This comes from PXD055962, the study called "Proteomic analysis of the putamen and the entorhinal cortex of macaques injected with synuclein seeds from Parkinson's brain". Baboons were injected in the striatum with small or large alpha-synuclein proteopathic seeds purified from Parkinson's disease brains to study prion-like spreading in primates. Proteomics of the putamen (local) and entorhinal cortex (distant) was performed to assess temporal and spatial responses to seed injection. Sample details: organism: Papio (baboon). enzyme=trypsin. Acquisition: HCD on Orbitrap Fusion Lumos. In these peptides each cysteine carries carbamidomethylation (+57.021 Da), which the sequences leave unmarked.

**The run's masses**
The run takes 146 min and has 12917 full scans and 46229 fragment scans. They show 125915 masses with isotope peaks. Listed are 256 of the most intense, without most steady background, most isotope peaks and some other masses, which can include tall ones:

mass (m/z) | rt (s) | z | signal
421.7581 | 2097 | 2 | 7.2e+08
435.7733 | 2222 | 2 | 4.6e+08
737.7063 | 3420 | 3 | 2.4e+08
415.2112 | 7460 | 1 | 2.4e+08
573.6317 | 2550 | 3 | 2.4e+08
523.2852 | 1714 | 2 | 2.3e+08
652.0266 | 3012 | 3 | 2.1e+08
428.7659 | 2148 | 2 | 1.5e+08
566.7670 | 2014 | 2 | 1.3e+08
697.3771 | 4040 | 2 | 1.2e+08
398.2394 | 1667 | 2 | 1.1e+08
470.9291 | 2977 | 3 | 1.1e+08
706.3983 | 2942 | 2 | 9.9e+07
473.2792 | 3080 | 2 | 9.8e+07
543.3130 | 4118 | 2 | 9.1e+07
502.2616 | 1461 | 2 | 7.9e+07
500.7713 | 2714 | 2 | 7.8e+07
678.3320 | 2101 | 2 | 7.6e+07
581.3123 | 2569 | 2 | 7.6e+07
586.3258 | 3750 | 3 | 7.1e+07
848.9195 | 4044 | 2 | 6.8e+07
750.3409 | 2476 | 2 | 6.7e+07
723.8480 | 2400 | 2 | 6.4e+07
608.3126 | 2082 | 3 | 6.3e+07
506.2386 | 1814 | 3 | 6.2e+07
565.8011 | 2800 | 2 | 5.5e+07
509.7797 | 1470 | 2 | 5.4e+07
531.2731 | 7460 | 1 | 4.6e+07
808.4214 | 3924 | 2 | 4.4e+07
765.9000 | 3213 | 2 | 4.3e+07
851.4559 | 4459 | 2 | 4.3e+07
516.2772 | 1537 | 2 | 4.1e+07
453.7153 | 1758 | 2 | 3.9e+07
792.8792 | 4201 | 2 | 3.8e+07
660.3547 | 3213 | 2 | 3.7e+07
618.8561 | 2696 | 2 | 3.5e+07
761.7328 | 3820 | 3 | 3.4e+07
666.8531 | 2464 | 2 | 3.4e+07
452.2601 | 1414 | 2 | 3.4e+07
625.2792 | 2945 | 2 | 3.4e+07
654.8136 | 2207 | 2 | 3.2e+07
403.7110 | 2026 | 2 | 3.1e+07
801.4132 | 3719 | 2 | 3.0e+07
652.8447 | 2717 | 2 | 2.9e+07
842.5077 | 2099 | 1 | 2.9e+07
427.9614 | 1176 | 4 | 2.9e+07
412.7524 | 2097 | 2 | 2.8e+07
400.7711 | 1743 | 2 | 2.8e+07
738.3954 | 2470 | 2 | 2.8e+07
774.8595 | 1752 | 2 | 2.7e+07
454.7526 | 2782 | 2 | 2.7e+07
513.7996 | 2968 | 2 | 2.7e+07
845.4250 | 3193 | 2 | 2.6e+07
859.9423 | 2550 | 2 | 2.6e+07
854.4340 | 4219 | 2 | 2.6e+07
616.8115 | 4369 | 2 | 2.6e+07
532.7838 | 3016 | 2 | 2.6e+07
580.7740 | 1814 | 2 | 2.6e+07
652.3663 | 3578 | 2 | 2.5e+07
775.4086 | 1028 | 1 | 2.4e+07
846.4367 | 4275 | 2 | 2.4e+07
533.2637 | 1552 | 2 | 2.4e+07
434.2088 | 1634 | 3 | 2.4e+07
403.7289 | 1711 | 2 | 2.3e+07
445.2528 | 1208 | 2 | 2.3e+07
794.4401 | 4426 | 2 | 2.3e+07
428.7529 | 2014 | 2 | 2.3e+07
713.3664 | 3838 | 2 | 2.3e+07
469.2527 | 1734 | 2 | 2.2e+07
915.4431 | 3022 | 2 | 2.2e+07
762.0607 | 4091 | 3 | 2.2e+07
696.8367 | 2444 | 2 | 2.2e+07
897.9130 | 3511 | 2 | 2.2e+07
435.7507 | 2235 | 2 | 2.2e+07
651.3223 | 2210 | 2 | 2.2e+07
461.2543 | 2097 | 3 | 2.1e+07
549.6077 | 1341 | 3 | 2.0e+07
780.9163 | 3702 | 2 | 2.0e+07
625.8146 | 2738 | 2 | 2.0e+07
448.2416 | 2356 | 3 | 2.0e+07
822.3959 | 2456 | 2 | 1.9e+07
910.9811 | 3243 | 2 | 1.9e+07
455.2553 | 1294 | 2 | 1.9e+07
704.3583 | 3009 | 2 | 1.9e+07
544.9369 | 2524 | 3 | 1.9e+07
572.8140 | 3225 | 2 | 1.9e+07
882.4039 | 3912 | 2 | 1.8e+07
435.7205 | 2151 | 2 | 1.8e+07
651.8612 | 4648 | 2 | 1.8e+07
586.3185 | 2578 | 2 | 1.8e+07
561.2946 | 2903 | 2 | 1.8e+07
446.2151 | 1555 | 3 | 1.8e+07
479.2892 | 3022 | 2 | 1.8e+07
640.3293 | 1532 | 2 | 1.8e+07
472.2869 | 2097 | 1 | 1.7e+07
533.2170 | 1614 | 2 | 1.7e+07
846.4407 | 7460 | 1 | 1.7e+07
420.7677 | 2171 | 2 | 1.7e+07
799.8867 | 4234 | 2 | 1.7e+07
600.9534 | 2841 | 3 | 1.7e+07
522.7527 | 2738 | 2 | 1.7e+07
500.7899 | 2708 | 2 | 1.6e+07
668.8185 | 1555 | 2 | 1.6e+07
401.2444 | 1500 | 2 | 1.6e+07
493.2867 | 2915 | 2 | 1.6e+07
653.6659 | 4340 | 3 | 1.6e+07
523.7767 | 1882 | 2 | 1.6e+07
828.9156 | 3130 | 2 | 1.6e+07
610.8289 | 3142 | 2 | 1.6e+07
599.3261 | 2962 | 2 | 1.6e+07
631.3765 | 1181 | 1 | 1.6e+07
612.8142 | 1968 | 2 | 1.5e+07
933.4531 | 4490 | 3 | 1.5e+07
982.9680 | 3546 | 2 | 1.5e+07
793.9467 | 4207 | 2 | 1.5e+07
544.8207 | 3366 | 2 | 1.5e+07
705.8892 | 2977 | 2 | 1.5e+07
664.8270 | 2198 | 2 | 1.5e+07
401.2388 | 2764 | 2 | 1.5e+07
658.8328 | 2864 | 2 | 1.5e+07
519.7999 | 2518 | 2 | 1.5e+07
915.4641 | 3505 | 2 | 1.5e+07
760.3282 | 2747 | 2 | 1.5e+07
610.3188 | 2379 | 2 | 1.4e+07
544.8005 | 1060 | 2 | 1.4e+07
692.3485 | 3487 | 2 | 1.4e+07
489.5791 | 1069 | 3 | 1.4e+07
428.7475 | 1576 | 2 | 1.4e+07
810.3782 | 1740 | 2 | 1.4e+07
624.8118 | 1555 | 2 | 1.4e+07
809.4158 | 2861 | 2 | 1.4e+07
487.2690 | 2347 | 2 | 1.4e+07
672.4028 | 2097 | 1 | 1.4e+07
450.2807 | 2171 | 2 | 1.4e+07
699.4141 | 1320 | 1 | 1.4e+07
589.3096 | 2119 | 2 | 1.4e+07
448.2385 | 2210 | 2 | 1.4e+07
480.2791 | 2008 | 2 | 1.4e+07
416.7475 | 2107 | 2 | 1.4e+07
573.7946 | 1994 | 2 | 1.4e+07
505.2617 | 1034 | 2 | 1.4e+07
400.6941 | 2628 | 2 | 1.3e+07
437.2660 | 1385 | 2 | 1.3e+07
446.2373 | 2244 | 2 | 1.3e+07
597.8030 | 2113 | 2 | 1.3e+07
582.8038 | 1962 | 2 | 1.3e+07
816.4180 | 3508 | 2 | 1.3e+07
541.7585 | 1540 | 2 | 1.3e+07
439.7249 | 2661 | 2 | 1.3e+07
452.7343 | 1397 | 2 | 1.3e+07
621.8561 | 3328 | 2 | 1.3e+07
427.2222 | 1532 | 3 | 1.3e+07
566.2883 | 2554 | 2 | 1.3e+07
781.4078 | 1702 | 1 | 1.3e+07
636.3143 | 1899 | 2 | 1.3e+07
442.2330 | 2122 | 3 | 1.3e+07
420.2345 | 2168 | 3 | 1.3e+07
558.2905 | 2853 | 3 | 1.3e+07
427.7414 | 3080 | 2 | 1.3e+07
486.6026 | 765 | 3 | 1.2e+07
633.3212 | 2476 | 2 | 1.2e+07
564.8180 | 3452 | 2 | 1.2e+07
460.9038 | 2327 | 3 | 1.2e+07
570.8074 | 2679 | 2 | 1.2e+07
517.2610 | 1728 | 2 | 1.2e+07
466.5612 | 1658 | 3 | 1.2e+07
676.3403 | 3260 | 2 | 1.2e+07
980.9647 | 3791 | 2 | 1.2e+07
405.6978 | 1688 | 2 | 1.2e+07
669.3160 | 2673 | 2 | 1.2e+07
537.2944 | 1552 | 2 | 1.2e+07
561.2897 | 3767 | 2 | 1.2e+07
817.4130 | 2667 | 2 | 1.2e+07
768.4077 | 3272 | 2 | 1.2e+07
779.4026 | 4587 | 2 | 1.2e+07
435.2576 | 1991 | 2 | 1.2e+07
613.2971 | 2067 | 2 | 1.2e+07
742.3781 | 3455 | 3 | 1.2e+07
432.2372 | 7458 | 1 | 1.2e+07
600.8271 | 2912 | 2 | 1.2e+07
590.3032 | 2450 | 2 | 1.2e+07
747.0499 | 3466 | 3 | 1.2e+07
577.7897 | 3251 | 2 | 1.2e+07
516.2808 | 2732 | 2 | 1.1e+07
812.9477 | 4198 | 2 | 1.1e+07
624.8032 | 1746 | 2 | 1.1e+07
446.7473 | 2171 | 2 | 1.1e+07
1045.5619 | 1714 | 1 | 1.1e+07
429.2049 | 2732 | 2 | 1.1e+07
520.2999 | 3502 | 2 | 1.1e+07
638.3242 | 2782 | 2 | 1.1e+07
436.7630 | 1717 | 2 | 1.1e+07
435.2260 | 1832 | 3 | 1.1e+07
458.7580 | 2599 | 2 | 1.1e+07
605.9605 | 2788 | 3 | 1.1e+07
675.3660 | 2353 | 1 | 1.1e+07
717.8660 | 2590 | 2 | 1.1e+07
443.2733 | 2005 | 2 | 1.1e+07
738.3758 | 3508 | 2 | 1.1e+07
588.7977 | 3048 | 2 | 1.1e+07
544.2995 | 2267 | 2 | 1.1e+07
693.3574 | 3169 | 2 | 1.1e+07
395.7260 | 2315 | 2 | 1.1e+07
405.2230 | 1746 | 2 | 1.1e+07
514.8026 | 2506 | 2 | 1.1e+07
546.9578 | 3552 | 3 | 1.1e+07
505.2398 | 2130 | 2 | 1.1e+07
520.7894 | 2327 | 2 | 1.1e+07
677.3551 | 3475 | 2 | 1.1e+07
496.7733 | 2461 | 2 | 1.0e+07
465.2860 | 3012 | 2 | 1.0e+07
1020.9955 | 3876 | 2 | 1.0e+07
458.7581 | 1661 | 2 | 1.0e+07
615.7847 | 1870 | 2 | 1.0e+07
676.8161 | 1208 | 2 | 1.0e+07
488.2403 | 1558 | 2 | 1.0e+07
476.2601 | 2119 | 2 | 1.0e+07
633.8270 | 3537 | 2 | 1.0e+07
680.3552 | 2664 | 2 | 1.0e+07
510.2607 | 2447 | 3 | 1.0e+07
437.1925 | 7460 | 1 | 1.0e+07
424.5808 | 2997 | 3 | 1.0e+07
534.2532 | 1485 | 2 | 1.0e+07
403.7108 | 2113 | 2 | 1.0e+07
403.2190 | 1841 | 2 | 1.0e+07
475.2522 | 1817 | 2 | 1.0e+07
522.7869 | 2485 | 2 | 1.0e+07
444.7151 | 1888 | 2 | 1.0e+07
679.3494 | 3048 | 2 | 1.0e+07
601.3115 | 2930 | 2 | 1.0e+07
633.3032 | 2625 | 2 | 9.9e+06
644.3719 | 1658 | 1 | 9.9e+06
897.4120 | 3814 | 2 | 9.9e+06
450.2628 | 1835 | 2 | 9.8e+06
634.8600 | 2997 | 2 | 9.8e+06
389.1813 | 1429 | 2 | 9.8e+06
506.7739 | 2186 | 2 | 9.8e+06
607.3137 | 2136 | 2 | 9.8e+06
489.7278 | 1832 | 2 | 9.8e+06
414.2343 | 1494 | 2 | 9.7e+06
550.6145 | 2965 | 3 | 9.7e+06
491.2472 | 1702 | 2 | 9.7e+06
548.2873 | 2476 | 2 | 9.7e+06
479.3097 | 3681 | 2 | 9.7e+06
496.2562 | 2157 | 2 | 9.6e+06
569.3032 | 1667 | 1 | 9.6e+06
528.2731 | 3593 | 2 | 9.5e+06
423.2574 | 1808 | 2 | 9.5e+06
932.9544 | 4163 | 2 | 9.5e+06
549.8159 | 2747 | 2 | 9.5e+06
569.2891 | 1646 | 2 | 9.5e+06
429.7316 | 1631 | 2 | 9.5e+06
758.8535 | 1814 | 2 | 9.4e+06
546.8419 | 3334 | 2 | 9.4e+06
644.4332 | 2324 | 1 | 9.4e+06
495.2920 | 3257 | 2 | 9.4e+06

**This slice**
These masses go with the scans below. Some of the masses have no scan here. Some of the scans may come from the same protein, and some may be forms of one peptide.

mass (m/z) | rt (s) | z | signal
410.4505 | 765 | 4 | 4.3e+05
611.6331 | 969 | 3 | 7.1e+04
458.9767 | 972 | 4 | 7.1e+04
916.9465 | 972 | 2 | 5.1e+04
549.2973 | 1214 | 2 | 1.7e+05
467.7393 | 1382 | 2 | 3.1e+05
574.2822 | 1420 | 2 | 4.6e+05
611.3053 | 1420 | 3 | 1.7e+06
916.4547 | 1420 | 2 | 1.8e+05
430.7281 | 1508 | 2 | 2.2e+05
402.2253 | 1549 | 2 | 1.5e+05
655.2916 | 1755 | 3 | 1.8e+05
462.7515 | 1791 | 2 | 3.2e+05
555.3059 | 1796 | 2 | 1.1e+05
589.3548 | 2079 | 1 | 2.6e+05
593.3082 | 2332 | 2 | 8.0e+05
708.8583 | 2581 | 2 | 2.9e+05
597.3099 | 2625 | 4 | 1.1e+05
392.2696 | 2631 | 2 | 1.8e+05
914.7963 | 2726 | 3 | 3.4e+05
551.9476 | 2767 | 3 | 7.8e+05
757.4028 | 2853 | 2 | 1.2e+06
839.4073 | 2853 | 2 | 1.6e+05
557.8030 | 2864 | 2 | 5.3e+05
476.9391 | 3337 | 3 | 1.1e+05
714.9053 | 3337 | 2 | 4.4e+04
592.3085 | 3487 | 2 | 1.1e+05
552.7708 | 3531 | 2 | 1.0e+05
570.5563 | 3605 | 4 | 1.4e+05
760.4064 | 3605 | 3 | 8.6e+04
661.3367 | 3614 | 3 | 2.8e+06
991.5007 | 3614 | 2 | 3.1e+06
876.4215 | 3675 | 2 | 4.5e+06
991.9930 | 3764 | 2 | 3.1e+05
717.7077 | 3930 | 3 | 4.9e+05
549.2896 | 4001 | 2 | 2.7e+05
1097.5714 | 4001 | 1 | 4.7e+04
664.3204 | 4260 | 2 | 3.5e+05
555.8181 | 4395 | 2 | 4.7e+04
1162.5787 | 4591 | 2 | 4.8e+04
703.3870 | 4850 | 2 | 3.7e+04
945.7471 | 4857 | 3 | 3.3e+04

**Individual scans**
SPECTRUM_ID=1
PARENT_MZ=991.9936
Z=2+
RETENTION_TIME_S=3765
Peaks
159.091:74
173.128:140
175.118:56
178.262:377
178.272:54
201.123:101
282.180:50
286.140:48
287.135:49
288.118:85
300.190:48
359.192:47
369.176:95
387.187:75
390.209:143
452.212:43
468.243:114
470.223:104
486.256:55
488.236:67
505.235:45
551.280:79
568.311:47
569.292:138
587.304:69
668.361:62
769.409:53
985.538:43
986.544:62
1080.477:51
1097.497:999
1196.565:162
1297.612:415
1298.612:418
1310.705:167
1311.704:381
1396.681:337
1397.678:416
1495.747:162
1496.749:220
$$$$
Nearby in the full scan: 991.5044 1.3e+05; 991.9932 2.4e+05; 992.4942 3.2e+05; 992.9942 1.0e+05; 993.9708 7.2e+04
Best match: TVTN[Deamidated]AVVTVPAYFNDSQR
Est. probability: 0.95
Alternatives: none close
Marked peaks: 1097.497 y9; 1298.612 y11 isotope; 1397.678 y12 isotope; 1297.612 y11; 1396.681 y12; 1496.749 y13 isotope; 1196.565 y10; 1495.747 y13; 390.209 y3; 173.128 a2; 569.292 b6-H2O; 470.223 b5-H2O; 201.123 b2; 288.118 TN[Deamidated]A internal; 387.187 VTN[Deamidated]A internal; 587.304 b6; 488.236 b5; 668.361 b7-H2O; 175.118 y1; 769.409 b8-H2O; 1080.477 y9-NH3; 282.180 VVT-H2O internal; 300.190 VVT internal; 286.140 N[Deamidated]AV internal; 505.235 y4

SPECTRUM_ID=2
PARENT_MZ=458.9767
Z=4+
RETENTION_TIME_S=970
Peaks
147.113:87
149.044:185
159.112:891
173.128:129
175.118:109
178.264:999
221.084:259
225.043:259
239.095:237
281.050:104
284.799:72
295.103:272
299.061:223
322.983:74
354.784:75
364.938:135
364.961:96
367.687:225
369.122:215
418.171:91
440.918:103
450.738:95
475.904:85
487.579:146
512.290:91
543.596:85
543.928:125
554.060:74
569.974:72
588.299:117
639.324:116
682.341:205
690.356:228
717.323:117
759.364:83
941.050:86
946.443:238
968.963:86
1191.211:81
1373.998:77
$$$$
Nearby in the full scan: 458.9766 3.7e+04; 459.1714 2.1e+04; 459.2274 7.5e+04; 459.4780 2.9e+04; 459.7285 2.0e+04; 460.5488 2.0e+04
Best match: SVEGPSTTKPDDKEQSK
Est. probability: 0.90
Alternatives: none close
Marked peaks: 159.112 a2; 946.443 y8; 367.687 y6++; 682.341 y12++; 487.579 y13+++; 588.299 y10++; 147.113 y1

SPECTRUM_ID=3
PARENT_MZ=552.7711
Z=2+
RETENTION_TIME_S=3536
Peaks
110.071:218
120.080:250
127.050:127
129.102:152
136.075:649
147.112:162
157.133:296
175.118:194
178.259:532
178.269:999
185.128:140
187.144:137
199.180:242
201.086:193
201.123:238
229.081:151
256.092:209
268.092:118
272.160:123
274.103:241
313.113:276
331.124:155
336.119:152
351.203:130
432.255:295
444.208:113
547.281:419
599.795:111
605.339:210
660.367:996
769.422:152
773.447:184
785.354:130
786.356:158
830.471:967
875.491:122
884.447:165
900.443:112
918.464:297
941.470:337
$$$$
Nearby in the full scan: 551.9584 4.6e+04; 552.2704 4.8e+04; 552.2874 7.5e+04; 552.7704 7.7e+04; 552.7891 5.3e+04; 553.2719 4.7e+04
Best match: YGDFSALGFK
Est. probability: 0.99
Alternatives: none close
Marked peaks: 136.075 Y immonium; 941.470 y9; 120.080 F immonium; 884.447 y8; 147.112 y1; 336.119 b3; 129.102 y1-H2O; 769.422 y7; 351.203 y3; 272.160 SAL internal

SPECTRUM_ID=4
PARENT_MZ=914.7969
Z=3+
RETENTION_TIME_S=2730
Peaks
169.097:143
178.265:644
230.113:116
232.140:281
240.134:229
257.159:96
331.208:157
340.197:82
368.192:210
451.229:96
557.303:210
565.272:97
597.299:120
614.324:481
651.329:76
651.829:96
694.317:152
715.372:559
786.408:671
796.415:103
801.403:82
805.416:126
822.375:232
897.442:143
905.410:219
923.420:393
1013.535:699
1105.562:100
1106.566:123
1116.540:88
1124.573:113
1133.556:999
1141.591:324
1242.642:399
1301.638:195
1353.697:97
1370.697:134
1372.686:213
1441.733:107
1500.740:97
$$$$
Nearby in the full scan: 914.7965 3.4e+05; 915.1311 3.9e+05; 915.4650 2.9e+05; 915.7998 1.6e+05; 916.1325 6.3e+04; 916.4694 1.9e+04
Best match: AEGLGHEQTPLPAAQTQVQATGPEVGR
Est. probability: 0.99
Alternatives: none close
Marked peaks: 1133.556 b11; 1013.535 y10; 786.408 y8; 715.372 y7; 614.324 y6; 1242.642 y12; 923.420 b9; 1141.591 y11; 232.140 y2; 822.375 b8; 240.134 PAA internal; 905.410 b9-H2O; 1372.686 b14; 368.192 PAAQ internal; 557.303 y5; 1301.638 b13; 331.208 y3; 694.317 b7; 169.097 PA internal; 897.442 y9-NH3; 1370.697 y13; 805.416 y16++; 1106.566 a11 isotope; 597.299 y6-NH3; 230.113 a3; 1124.573 y11-NH3; 1441.733 y14; 796.415 y16-H2O++; 1105.562 a11; 565.272 b6; 1500.740 b15; 651.829 b13++ isotope; 1116.540 b11-NH3; 801.403 b16++; 651.329 b13++

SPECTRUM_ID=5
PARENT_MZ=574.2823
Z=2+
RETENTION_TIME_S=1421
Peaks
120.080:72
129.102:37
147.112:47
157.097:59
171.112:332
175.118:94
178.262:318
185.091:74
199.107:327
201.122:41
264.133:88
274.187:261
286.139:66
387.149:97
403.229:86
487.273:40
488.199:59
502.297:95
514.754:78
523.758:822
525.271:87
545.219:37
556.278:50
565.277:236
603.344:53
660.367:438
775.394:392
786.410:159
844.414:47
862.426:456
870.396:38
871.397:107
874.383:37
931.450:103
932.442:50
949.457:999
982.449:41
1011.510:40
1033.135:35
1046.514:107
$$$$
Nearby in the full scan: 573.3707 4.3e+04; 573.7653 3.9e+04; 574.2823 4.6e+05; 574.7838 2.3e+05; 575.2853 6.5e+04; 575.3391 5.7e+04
Best match: TPSSDGTVEVR
Est. probability: 0.99
Alternatives: none close
Marked peaks: 949.457 y9; 523.758 y10++; 862.426 y8; 660.367 y6; 775.394 y7; 171.112 a2; 199.107 b2; 274.187 y2; 565.277 p-H2O++; 1046.514 y10; 931.450 y9-H2O; 387.149 PSSD internal; 502.297 y4; 175.118 y1; 403.229 y3; 514.754 y10-H2O++; 185.091 PS internal; 286.139 b3; 157.097 PS-CO internal; 488.199 b5; 603.344 y5; 844.414 y8-H2O; 201.122 TV internal; 545.219 b6; 874.383 b9

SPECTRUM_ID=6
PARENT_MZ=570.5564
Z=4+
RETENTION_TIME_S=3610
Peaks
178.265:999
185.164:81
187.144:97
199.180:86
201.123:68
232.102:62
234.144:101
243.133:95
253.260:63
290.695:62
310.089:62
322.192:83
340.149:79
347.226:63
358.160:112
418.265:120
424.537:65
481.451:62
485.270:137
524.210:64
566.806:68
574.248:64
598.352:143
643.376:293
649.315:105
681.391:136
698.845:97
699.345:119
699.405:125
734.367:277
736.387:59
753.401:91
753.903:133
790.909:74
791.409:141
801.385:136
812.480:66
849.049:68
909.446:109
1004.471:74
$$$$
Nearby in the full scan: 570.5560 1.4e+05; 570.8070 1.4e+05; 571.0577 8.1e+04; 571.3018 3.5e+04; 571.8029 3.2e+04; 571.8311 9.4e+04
Best match: KVADALTLAVGHVDDMPQALSK
Est. probability: 0.99
Alternatives: none close
Marked peaks: 643.376 y6; 734.367 y14++; 598.352 b6; 791.409 y15++ isotope; 485.270 b5; 681.391 b7-H2O; 753.903 b15++ isotope; 699.405 b7; 418.265 y4; 699.345 y13++ isotope; 649.315 y12++; 234.144 y2; 698.845 y13++; 753.401 b15++; 322.192 y6++; 790.909 y15++; 1004.471 y9; 201.123 y4-NH3++; 812.480 b8; 347.226 y3

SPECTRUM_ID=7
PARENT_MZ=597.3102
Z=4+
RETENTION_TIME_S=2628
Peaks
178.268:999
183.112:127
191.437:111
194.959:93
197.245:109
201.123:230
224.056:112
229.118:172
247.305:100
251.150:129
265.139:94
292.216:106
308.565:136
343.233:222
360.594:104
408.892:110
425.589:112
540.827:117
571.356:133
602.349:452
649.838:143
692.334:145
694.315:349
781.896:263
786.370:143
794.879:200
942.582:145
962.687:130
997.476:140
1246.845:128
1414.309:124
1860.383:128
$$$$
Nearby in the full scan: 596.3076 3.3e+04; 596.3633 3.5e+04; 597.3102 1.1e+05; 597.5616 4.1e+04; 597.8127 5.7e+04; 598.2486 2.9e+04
Best match: DQDHVVPEPLKNESPVTSAPVK
Est. probability: 0.60
Alternatives: none close
Marked peaks: 602.349 y6; 694.315 b6; 343.233 y3; 794.879 b14++; 786.370 b14-NH3++; 251.150 y5++

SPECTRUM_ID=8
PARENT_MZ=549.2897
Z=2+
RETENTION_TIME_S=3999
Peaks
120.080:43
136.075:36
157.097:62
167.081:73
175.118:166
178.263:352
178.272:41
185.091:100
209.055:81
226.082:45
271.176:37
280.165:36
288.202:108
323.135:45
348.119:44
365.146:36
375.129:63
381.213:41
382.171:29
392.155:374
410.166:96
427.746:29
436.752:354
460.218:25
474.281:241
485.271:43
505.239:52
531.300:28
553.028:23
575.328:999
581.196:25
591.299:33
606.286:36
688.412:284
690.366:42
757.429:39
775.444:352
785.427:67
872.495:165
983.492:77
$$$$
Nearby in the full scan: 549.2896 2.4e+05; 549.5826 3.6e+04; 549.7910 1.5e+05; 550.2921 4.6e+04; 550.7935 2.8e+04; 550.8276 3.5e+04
Best match: [Gln->pyro-Glu]-QNPSITWIR
Est. probability: 0.99
Alternatives: none close
Marked peaks: 575.328 y4; 392.155 b4-H2O; 436.752 y7++; 775.444 y6; 688.412 y5; 474.281 y3; 175.118 y1; 872.495 y7; 288.202 y2; 185.091 PS internal; 410.166 b4; 209.055 b2-NH3; 167.081 PS-H2O internal; 157.097 PS-CO internal; 505.239 b5-H2O; 226.082 b2; 323.135 b3; 757.429 y6-H2O; 271.176 y2-NH3; 606.286 b6-H2O; 382.171 a4; 427.746 y7-H2O++

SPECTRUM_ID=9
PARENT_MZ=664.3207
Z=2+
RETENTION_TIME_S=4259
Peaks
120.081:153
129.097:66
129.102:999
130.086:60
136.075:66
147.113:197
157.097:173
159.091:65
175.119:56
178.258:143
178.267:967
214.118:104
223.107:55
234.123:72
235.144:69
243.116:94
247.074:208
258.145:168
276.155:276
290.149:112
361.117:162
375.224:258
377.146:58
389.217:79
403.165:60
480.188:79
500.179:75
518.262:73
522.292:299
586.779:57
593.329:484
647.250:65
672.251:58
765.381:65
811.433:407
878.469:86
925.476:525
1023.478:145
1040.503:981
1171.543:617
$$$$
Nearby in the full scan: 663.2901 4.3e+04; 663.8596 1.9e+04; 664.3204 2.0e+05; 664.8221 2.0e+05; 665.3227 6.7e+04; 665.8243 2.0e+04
Best match: GVMDNFAAFVEK
Est. probability: 0.99
Alternatives: none close
Marked peaks: 129.102 a2; 1040.503 y9; 1171.543 y10; 925.476 y8; 593.329 y5; 811.433 y7; 522.292 y4; 276.155 y2; 375.224 y3; 247.074 MD internal; 147.113 y1; 157.097 b2; 258.145 y2-H2O; 361.117 MDN internal; 120.081 F immonium; 1023.478 y9-NH3; 290.149 FAA internal; 389.217 AAFV internal; 500.179 b5-NH3; 647.250 b6-NH3; 403.165 b4; 130.086 y1-NH3; 377.146 DNF internal

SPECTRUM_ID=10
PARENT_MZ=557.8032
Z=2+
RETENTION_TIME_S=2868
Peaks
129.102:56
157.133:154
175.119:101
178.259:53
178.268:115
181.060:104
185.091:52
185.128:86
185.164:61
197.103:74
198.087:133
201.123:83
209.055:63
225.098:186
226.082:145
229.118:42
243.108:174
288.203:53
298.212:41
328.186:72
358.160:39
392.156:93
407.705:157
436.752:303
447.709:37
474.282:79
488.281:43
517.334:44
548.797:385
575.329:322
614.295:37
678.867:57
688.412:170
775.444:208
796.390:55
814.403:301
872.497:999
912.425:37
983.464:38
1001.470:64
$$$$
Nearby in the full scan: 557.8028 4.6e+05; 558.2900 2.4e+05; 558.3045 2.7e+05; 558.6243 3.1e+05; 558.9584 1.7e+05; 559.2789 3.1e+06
Relative to scan 8, this peptide measures about 17.03 Da heavier. Recurring here: scan 8's y1, y2, y3, y4, y5, y6, y7 and y7++. Shifted by that mass: that scan's b2 to 243.108.
Best match: QNPSITWIR
Est. probability: 0.99
Alternatives: none close
Marked peaks: 872.497 y7; 548.797 p-H2O++; 575.329 y4; 436.752 y7++; 775.444 y6; 225.098 b2-H2O; 243.108 b2; 688.412 y5; 226.082 b2-NH3; 175.119 y1; 201.123 SI internal; 474.282 y3; 288.203 y2; 185.091 PS internal

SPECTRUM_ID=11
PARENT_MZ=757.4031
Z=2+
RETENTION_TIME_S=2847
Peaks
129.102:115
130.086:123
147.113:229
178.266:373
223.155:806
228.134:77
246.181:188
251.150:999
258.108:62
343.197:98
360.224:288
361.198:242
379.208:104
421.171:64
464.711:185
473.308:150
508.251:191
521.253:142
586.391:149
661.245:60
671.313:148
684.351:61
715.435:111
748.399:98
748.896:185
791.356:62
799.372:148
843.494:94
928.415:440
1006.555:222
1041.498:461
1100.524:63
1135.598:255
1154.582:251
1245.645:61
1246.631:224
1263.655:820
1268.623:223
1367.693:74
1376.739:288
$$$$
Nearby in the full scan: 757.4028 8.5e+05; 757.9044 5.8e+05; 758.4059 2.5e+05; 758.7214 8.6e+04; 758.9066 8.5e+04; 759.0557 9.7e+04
Best match: HLQEYQELLNVK
Est. probability: 0.99
Alternatives: none close
Marked peaks: 251.150 b2; 1263.655 y10; 223.155 a2; 1041.498 b8; 928.415 b7; 360.224 y3; 1376.739 y11; 1135.598 y9; 1154.582 b9; 361.198 b3-H2O; 147.113 y1; 1246.631 y10-NH3; 1268.623 b10; 1006.555 y8; 508.251 b4; 246.181 y2; 464.711 b7++; 748.896 p-NH3++; 473.308 y4; 586.391 y5; 799.372 b6; 671.313 b5; 521.253 b8++; 130.086 y1-NH3; 129.102 y1-H2O; 715.435 y6; 379.208 b3; 748.399 p-H2O++; 343.197 y3-NH3; 843.494 y7; 228.134 LN internal; 1367.693 b11; 421.171 QEY internal; 258.108 QE internal; 684.351 b11++; 1245.645 y10-H2O

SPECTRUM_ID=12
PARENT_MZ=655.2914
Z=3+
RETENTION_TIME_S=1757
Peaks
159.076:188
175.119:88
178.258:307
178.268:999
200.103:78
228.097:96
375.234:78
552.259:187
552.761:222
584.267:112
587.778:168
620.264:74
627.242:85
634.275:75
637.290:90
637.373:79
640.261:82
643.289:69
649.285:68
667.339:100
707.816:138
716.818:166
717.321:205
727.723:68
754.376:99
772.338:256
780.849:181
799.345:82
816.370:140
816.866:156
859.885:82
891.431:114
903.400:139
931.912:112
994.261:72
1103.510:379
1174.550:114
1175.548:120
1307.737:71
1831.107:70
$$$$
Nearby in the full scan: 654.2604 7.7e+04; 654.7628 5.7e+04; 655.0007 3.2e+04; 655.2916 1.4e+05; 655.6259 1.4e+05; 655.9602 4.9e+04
Best match: TGSSAQEEAPDHSYESLR
Est. probability: 0.99
Alternatives: none close
Marked peaks: 1103.510 y9; 772.338 y13-NH3++; 552.761 y9++ isotope; 717.321 y12++ isotope; 159.076 b2; 552.259 y9++; 780.849 y13++; 587.778 y10++; 716.818 y12++; 816.866 y14++ isotope; 816.370 y14++; 903.400 y16++; 707.816 y12-H2O++; 1175.548 y10 isotope; 1174.550 y10; 891.431 y7; 931.912 y17++; 667.339 y5; 754.376 y6; 228.097 b3-H2O; 175.119 y1; 640.261 b13-H2O++; 859.885 y15++; 200.103 AQ internal; 375.234 y3; 643.289 y11-H2O++; 649.285 p-H2O+++

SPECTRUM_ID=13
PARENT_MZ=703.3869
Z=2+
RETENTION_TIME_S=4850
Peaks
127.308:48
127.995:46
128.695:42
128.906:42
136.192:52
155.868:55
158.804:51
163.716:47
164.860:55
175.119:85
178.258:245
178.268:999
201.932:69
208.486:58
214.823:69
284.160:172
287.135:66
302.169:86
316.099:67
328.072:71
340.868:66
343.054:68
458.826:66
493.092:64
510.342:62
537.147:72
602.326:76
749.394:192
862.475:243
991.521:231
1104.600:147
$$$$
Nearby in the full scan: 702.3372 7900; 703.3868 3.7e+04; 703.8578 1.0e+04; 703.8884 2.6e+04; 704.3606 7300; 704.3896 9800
Best match: STLLELFGQIER
Est. probability: 0.99
Alternatives: none close
Marked peaks: 862.475 y7; 991.521 y8; 749.394 y6; 284.160 b3-H2O; 1104.600 y9; 302.169 b3; 175.119 y1; 602.326 y5; 287.135 y2-NH3

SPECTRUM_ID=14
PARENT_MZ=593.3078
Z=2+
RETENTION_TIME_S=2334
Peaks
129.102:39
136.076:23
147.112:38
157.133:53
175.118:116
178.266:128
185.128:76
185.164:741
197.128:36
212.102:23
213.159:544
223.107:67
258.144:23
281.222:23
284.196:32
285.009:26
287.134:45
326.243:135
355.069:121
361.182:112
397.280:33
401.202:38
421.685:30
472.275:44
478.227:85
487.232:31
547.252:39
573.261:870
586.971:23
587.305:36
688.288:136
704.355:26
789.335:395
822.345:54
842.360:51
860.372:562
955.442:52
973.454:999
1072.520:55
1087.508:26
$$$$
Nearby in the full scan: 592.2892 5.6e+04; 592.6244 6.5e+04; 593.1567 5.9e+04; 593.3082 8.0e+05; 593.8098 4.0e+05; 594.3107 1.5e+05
Best match: IVLATDPDADR
Est. probability: 0.99
Alternatives: none close
Marked peaks: 973.454 y9; 573.261 y5; 185.164 a2; 860.372 y8; 213.159 b2; 789.335 y7; 688.288 y6; 326.243 b3; 175.118 y1; 361.182 y3; 478.227 y9-H2O++; 185.128 LA internal; 1072.520 y10; 157.133 LA-CO internal; 955.442 y9-H2O; 842.360 y8-H2O; 287.134 y5++; 401.202 LATD internal; 397.280 b4; 284.196 VLA internal; 487.232 y9++; 421.685 y8-H2O++

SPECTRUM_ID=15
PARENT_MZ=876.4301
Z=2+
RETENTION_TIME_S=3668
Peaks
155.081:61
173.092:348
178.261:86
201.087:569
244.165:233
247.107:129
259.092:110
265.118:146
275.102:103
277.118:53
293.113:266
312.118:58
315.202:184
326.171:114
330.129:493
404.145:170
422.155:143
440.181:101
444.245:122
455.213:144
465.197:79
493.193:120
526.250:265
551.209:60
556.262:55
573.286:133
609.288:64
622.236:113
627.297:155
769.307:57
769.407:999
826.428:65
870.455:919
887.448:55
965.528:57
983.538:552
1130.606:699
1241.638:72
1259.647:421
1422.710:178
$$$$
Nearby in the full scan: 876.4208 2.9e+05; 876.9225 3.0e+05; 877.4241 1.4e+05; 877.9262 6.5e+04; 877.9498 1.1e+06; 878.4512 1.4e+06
Best match: EAEENFRSISANEKK
Est. probability: 0.60
Alternatives: none close
Marked peaks: 201.087 b2; 330.129 b3; 173.092 a2; 1422.710 y12; 312.118 b3-H2O
Probable second peptide in the scan: AEEYEFLTPVEEAPK, charge 2, m/z 876.42; its peaks: 244.165 y2; 315.202 y3; 444.245 y4; 493.193 b4; 573.286 y5; 622.236 b5; 769.307 b6; 769.407 y7; 870.455 y8; 983.538 y9; 1130.606 y10; 1259.647 y11

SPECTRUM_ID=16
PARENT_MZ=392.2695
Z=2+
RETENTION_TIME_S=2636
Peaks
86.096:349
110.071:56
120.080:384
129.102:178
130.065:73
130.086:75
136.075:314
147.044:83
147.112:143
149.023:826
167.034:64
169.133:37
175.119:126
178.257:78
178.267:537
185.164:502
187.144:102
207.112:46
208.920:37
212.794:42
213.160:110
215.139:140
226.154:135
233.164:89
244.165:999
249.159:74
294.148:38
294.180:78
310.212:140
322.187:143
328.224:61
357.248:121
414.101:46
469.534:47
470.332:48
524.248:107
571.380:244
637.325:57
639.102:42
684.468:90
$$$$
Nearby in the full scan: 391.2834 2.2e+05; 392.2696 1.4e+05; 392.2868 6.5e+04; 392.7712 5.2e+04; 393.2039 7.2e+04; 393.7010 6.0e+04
Best match: VLTIIPK
Est. probability: 0.95
Alternatives: none close
Marked peaks: 244.165 y2; 185.164 a2; 86.096 L/I immonium; 571.380 y5; 129.102 y1-H2O; 147.112 y1; 310.212 LTI-H2O internal; 226.154 y2-H2O; 357.248 y3; 213.160 b2; 684.468 y6; 130.086 y1-NH3; 328.224 LTI internal; 470.332 y4

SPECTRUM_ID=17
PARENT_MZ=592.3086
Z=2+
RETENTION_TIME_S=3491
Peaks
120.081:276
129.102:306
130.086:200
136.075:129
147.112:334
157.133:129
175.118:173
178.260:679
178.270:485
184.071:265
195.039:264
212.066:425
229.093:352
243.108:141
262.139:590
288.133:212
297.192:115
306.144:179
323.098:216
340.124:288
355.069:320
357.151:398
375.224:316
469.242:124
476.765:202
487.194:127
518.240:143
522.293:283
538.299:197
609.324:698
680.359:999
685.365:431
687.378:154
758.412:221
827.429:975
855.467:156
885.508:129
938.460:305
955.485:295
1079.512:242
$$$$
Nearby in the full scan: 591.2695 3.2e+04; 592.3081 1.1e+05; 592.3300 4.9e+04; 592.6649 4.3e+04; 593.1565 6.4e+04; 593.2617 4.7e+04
Best match: NNKFASFIDK
Est. probability: 0.99
Alternatives: none close
Marked peaks: 680.359 y6; 827.429 y7; 609.324 y5; 262.139 y2; 212.066 b2-NH3; 229.093 b2; 147.112 y1; 375.224 y3; 129.102 y1-H2O; 522.293 y4; 120.081 F immonium; 288.133 FAS-H2O internal; 130.086 y1-NH3; 306.144 FAS internal

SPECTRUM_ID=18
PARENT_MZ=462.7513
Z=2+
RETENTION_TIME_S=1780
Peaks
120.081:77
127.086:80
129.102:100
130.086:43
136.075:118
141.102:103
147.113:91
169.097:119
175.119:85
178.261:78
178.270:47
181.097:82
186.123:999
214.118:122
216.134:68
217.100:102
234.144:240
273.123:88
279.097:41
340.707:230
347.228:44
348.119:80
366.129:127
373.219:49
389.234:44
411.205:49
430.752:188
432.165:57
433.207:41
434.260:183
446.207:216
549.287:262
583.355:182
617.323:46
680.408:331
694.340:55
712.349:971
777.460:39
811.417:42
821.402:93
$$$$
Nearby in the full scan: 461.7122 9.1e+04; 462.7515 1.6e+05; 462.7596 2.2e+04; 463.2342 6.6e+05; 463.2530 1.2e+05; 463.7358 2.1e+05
Best match: M[Oxidation]PPPLPTR
Est. probability: 0.99
Alternatives: none close
Marked peaks: 680.408 y6; 340.707 y6++; 430.752 p-CH4SO++; 583.355 y5; 217.100 a2; 175.119 y1; 181.097 b2-CH4SO; 373.219 y3; 389.234 y7++; 777.460 y7
Probable second peptide in the scan: NVYDSISK, charge 2, m/z 463.23; its peaks: 147.113 y1; 214.118 b2; 234.144 y2; 347.228 y3; 434.260 y4; 549.287 y5; 712.349 y6; 811.417 y7

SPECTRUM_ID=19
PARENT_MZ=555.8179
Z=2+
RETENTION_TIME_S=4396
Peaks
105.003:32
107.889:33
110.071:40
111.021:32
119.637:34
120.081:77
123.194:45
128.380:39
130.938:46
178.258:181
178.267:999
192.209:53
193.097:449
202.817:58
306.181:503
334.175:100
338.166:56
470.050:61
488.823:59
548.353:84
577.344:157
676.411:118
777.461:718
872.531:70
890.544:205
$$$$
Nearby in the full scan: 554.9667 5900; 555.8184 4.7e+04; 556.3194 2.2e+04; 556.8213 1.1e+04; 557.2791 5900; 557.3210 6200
Best match: VFSAVLTAFR
Est. probability: 0.60
Alternatives: none close
Marked peaks: 777.461 y7; 306.181 a3; 334.175 b3; 120.081 F immonium

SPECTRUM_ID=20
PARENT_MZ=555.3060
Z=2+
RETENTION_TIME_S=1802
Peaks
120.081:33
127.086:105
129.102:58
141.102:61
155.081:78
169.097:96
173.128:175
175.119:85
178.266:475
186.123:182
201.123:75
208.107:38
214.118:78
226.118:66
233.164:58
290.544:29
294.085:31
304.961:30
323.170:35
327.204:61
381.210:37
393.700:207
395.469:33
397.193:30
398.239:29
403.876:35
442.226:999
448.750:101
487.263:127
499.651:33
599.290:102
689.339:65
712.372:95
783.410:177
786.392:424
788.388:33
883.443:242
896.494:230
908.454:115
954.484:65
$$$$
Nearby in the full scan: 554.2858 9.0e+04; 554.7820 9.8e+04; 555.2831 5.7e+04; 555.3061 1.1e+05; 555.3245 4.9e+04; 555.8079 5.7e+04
Best match: NVLALTHEGR
Est. probability: 0.99
Alternatives: none close
Marked peaks: 896.494 y8; 186.123 a2; 783.410 y7; 599.290 y5; 448.750 y8++; 712.372 y6; 175.119 y1; 214.118 b2; 327.204 b3; 381.210 b4-NH3; 398.239 b4

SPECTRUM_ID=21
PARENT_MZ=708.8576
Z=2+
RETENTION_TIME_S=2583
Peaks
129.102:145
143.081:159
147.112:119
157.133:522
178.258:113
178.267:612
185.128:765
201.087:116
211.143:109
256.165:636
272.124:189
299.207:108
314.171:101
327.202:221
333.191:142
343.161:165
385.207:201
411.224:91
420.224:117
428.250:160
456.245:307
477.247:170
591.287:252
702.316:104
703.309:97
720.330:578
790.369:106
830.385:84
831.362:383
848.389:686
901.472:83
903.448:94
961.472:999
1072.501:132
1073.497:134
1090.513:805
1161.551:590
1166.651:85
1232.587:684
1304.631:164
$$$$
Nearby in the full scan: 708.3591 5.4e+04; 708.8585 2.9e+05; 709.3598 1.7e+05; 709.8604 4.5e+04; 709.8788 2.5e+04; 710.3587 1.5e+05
Best match: LAAAELQENGSWK
Est. probability: 0.99
Alternatives: none close
Marked peaks: 961.472 y8; 1090.513 y9; 185.128 b2; 848.389 y7; 1232.587 y11; 256.165 b3; 1161.551 y10; 720.330 y6; 157.133 a2; 831.362 y7-NH3; 456.245 b5; 591.287 y5; 327.202 b4; 385.207 AAEL internal; 272.124 AAE internal; 477.247 y4; 343.161 AAAE internal; 428.250 a5; 143.081 AA internal; 129.102 y1-H2O; 333.191 y2; 1073.497 y9-NH3; 1072.501 y9-H2O; 147.112 y1; 420.224 y3; 201.087 AE internal; 299.207 a4; 702.316 y6-H2O; 314.171 AEL internal; 703.309 y6-NH3; 830.385 y7-H2O

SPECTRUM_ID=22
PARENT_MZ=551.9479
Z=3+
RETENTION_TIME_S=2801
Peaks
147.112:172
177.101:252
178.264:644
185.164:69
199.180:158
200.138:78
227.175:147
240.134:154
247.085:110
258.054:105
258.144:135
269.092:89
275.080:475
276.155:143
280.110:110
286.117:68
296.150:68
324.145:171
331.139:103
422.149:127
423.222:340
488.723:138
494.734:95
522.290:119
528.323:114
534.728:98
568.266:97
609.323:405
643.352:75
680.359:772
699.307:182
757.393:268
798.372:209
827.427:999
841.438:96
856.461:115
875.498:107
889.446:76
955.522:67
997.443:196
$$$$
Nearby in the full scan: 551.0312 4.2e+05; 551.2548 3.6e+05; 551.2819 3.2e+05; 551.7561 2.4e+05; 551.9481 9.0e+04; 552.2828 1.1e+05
Best match: HWPFMVVNDAGRPK
Est. probability: 0.99
Alternatives: none close
Marked peaks: 757.393 y7; 798.372 b6; 699.307 b5; 147.112 y1; 324.145 b2; 856.461 y8; 528.323 y5; 568.266 b4; 643.352 y6; 296.150 a2; 955.522 y9
Probable second peptide in the scan: NCFASVFEK, charge 2, m/z 551.25; its peaks: 275.080 b2; 276.155 y2; 422.149 b3; 423.222 y3; 522.290 y4; 609.323 y5; 680.359 y6; 827.427 y7

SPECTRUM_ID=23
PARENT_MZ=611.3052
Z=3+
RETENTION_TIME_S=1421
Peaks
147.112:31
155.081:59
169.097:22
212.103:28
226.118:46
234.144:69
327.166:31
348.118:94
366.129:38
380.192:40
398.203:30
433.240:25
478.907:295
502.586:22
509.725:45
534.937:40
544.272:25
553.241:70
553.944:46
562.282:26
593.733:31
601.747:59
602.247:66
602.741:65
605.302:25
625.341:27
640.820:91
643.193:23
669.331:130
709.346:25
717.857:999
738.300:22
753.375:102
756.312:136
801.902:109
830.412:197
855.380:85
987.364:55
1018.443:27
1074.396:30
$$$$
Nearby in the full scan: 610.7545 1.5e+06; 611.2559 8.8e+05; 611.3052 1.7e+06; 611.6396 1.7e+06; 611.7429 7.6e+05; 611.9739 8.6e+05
Best match: ATGPAPGPSGEREPAAGPGR
Est. probability: 0.90
Alternatives: none close
Marked peaks: 717.857 y15++; 830.412 y18++; 669.331 y14++; 801.902 y17++; 753.375 y16++; 640.820 y13++; 155.081 b2-H2O; 553.944 y18+++; 226.118 GPA internal; 380.192 b5-H2O; 534.937 y17+++; 327.166 b4; 398.203 b5; 212.103 b3-H2O; 625.341 y7; 709.346 y15-NH3++; 605.302 p-H2O+++; 169.097 PA internal

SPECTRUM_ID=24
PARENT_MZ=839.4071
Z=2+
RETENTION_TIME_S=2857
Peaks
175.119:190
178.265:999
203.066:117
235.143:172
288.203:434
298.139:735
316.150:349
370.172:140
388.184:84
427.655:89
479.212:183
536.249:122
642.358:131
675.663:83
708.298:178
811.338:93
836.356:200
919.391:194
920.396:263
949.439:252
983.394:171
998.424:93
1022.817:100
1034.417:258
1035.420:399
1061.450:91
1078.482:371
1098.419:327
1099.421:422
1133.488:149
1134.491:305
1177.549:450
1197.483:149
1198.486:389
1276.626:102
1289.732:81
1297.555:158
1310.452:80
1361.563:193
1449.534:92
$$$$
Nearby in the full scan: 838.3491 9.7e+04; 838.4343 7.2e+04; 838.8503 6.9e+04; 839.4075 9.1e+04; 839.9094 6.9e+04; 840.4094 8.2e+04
Best match: ISGGSVVELQGDEMTR
Est. probability: 0.99
Alternatives: none close
Marked peaks: 1177.549 y10; 1078.482 y9; 949.439 y8; 836.356 y7; 175.119 y1; 708.298 y6; 536.249 y4; 1276.626 y11; 1061.450 y9-NH3
Probable second peptide in the scan: DSLYVDGDCTM[Oxidation]DIR, charge 2, m/z 838.35; its peaks: 203.066 b2; 288.203 y2; 316.150 b3; 479.212 b4; 811.338 y6; 983.394 y8; 1098.419 y9; 1197.483 y10

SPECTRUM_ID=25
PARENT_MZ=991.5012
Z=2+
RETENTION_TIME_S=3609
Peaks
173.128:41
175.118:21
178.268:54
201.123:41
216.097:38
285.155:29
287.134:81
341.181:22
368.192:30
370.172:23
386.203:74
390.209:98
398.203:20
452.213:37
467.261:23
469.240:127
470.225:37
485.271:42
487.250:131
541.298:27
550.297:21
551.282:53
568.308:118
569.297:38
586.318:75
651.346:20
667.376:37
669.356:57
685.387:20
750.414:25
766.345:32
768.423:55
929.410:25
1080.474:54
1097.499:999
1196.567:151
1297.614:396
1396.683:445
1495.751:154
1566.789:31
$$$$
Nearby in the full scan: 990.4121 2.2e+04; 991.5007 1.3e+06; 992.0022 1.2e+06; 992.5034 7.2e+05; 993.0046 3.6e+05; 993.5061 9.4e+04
Relative to scan 1, this peptide measures about 0.98 Da lighter. Recurring here: that scan's b2, y1, y3, y9, y10, y11, y12 and y13. Shifted by that mass: that scan's b5 to 487.250, b6 to 586.318.
Best match: TVTNAVVTVPAYFNDSQR
Est. probability: 0.99
Alternatives: none close
Marked peaks: 1097.499 y9; 1396.683 y12; 1297.614 y11; 1495.751 y13; 1196.567 y10; 487.250 b5; 469.240 b5-H2O; 568.308 b6-H2O; 390.209 y3; 287.134 TNA internal; 586.318 b6; 386.203 VTNA internal; 768.423 b8-H2O; 1080.474 y9-NH3; 201.123 b2; 173.128 a2; 569.297 b6-NH3; 216.097 TN internal; 470.225 b5-NH3; 667.376 b7-H2O; 766.345 y6; 1566.789 y14; 285.155 NAV internal; 929.410 y7; 175.118 y1; 398.203 b4-H2O; 685.387 b7

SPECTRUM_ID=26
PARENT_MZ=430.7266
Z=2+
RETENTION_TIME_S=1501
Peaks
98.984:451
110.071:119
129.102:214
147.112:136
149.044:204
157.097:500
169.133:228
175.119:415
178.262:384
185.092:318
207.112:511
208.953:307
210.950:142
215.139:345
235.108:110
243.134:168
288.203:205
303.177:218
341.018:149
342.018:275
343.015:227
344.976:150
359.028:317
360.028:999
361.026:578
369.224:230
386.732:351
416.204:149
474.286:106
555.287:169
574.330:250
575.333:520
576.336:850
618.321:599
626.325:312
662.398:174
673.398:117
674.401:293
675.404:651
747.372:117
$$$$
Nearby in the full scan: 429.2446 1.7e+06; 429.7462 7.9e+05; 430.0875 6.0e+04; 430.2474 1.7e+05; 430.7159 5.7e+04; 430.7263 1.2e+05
Best match: LESIDGAR
Est. probability: 0.85
Alternatives: none close
Marked peaks: 618.321 y6; 175.119 y1; 215.139 a2; 303.177 y3; 243.134 b2

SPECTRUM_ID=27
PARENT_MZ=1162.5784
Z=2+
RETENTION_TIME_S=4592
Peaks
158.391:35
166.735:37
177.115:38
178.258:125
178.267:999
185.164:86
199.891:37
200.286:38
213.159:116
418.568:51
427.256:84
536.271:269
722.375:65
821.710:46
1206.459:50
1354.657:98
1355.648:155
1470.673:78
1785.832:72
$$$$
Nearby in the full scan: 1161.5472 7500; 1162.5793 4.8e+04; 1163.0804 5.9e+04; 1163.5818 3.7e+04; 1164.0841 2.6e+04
Best match: LVVDLTDVDPDVAYSSVPYEK
Est. probability: 0.90
Alternatives: none close
Marked peaks: 536.271 y4; 213.159 b2; 1354.657 y12; 185.164 a2; 427.256 b4; 722.375 y6

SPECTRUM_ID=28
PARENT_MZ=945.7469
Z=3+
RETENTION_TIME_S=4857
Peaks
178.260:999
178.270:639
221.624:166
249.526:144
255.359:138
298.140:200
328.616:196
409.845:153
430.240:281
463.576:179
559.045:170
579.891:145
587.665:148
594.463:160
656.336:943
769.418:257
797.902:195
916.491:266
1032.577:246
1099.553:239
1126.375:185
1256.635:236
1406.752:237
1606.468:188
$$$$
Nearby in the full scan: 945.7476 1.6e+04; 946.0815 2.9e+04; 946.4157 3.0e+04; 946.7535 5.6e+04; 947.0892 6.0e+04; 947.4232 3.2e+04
Best match: TDFEVDSDDLSGEYSCVFLPEPTGR
Est. probability: 0.60
Alternatives: none close
Marked peaks: 656.336 y6; 430.240 y4; 916.491 y8; 769.418 y7

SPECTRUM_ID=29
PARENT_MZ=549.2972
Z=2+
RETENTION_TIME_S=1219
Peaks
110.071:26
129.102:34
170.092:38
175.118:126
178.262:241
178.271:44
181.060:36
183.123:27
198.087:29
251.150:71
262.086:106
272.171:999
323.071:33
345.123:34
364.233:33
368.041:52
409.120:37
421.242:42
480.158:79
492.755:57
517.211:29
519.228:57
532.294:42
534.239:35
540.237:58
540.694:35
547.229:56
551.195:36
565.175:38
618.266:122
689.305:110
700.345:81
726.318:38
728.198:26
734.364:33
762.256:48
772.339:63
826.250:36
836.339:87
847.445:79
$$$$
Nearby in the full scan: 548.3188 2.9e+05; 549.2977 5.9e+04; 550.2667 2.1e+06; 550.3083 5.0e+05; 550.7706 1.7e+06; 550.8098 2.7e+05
Best match: IHLMQN[Deamidated]GKR
Est. probability: 0.60
Alternatives: none close
Marked peaks: 175.118 y1; 847.445 y7; 251.150 b2; 492.755 y8++; 734.364 y6; 364.233 b3; 110.071 H immonium

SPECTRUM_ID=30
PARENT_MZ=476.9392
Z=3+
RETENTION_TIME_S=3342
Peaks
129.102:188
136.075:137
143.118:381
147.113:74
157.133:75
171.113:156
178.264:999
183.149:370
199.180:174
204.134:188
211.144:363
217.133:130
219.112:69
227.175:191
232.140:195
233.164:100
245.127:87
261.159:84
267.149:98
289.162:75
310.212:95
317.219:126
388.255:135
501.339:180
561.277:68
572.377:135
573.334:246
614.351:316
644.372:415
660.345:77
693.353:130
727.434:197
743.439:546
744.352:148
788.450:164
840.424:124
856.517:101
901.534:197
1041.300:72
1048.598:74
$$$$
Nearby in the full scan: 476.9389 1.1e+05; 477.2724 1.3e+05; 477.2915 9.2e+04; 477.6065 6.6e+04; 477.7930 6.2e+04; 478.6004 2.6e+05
Best match: DGSLKDQLALAIGK
Est. probability: 0.90
Alternatives: none close
Marked peaks: 204.134 y2; 129.102 y1-H2O; 501.339 y5; 744.352 b7; 572.377 y6; 388.255 y4; 317.219 y3; 147.113 y1

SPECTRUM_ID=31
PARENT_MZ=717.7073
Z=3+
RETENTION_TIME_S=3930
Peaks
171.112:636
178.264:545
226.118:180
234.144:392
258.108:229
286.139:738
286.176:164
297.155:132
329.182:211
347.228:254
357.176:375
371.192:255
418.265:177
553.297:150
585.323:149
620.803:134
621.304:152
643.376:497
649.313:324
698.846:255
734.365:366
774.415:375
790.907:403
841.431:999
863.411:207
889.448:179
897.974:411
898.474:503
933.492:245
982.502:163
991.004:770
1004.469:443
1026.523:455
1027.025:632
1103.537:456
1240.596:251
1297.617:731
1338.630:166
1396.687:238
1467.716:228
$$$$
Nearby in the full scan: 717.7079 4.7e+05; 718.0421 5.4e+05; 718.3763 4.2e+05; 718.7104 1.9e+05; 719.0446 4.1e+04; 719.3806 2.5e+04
Against scan 6, the neutral mass is about 128.10 Da lighter. The peaks in common include scan 6's y3, y4, y6, y9, y12++, y13++, y14++ and y15++. Moved by the same mass: scan 6's b5 to 357.176 (b4 here).
Best match: VADALTLAVGHVDDMPQALSK
Est. probability: 0.99
Alternatives: none close
Marked peaks: 841.431 y16++; 991.004 y19++; 286.139 b3; 1297.617 y12; 171.112 b2; 1027.025 y20++ isotope; 898.474 y17++ isotope; 643.376 y6; 1103.537 y10; 1026.523 y20++; 1004.469 y9; 897.974 y17++; 790.907 y15++; 234.144 y2; 357.176 b4; 774.415 y7; 734.365 y14++; 649.313 y12++; 698.846 y13++; 371.192 ADAL internal; 347.228 y3; 1240.596 y11; 933.492 y18++; 1396.687 y13; 258.108 ADA internal; 1467.716 y14; 329.182 a4; 226.118 PQ internal; 889.448 y8; 418.265 y4; 286.176 ALT internal; 621.304 y11++ isotope; 553.297 b6-H2O; 620.803 y11++; 297.155 PQA internal

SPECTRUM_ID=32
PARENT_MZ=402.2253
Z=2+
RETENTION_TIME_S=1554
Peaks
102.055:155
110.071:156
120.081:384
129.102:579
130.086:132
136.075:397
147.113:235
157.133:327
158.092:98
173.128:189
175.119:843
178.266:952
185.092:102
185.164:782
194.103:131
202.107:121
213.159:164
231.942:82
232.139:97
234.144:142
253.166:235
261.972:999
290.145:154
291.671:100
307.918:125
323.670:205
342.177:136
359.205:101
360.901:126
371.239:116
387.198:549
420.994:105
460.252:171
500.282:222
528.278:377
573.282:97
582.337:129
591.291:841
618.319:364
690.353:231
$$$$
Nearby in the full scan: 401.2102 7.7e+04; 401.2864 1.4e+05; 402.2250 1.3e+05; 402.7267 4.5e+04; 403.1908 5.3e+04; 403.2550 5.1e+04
Best match: IVMTPSR
Est. probability: 0.99
Alternatives: none close
Marked peaks: 175.119 y1; 591.291 y5; 185.164 a2; 690.353 y6; 460.252 y4; 213.159 b2; 342.177 y3-NH3; 359.205 y3; 158.092 y1-NH3; 573.282 y5-H2O

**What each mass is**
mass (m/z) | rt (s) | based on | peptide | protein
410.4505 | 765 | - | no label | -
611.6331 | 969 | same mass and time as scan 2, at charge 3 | SVEGPSTTKPDDKEQSK | MAP6
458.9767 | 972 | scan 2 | SVEGPSTTKPDDKEQSK | MAP6
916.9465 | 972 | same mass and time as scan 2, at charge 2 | SVEGPSTTKPDDKEQSK | MAP6
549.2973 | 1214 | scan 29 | IHLMQN[Deamidated]GKR (uncertain) | SYT1, if the peptide is right
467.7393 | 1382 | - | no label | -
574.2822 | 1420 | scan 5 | TPSSDGTVEVR | IGSF21
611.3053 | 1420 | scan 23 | ATGPAPGPSGEREPAAGPGR | MAP6
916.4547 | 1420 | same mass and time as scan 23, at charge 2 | ATGPAPGPSGEREPAAGPGR | MAP6
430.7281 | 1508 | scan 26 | LESIDGAR | GATD1
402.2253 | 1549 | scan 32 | IVMTPSR | IGSF21
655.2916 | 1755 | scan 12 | TGSSAQEEAPDHSYESLR | HNRNPL
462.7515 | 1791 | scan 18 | M[Oxidation]PPPLPTR | GFAP
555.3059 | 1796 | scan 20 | NVLALTHEGR | PTGFRN
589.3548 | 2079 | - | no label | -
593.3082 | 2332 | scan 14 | IVLATDPDADR | PGM2L1
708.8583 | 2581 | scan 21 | LAAAELQENGSWK | PGM2L1
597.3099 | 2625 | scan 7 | DQDHVVPEPLKNESPVTSAPVK (uncertain) | MAP6, if the peptide is right
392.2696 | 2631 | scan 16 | VLTIIPK | ARMC10
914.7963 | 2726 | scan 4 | AEGLGHEQTPLPAAQTQVQATGPEVGR | MAP6
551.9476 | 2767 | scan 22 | HWPFMVVNDAGRPK | HSPA8
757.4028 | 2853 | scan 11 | HLQEYQELLNVK | GFAP
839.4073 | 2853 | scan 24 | ISGGSVVELQGDEMTR | IDH1
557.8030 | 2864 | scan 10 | QNPSITWIR | NPTN
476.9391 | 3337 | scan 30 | DGSLKDQLALAIGK | TSFM
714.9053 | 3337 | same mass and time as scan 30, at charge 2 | DGSLKDQLALAIGK | TSFM
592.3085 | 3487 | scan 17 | NNKFASFIDK | KRT6A of Homo sapiens (or a close relative), a contaminant
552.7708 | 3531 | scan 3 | YGDFSALGFK | ACSBG1
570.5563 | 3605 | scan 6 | KVADALTLAVGHVDDMPQALSK | HBA (or a close relative)
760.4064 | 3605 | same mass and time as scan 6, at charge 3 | KVADALTLAVGHVDDMPQALSK | HBA (or a close relative)
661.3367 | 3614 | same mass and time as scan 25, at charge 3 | TVTNAVVTVPAYFNDSQR | HSPA8
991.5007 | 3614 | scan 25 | TVTNAVVTVPAYFNDSQR | HSPA8
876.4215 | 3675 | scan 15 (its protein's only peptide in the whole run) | EAEENFRSISANEKK (uncertain) | TTC39A, if the peptide is right (rests on one peptide)
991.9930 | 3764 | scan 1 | TVTN[Deamidated]AVVTVPAYFNDSQR | HSPA8
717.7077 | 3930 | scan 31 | VADALTLAVGHVDDMPQALSK | HBA (or a close relative)
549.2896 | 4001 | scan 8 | [Gln->pyro-Glu]-QNPSITWIR | NPTN
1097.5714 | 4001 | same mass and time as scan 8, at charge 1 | [Gln->pyro-Glu]-QNPSITWIR | NPTN
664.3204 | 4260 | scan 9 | GVMDNFAAFVEK | ALB
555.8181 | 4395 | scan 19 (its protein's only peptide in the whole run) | VFSAVLTAFR (uncertain) | GPR63, if the peptide is right (rests on one peptide)
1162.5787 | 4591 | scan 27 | LVVDLTDVDPDVAYSSVPYEK | LTA4H
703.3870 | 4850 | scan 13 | STLLELFGQIER | WDR37
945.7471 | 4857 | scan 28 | TDFEVDSDDLSGEYSCVFLPEPTGR (uncertain) | BSG, if the peptide is right

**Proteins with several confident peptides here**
- Scans 1, 22 and 25: 2 peptides of Heat shock cognate 71 kDa protein (HSPA8, A0A096MNM8, Papio anubis). These scans cover residues 89-102 and 138-155 of its 646 residues.
- Scans 2, 4 and 23: 3 peptides of Microtubule associated protein 6 (MAP6, A0A8I5NZJ8, Papio anubis). These scans cover residues 83-102, 252-278 and 413-429 of its 792 residues. Scan 7 may belong here too.
- Scans 5 and 32: 2 peptides of Immunoglobulin superfamily member 21 (IGSF21, A0A2I3N729, Papio anubis). These scans cover residues 292-302 and 346-352 of its 467 residues.
- Scans 6 and 31: 2 peptides of Hemoglobin subunit alpha (HBA, P63111, Papio anubis). These scans cover residues 62-83 of its 142 residues.
- Scans 11 and 18: 2 peptides of Glial fibrillary acidic protein (GFAP, A0A2I3MPF3, Papio anubis). These scans cover residues 42-49 and 345-356 of its 472 residues.
- Scans 14 and 21: 2 peptides of Glucose 1,6-bisphosphate synthase (PGM2L1, A0A096MUB3, Papio anubis). These scans cover residues 327-350 of its 622 residues.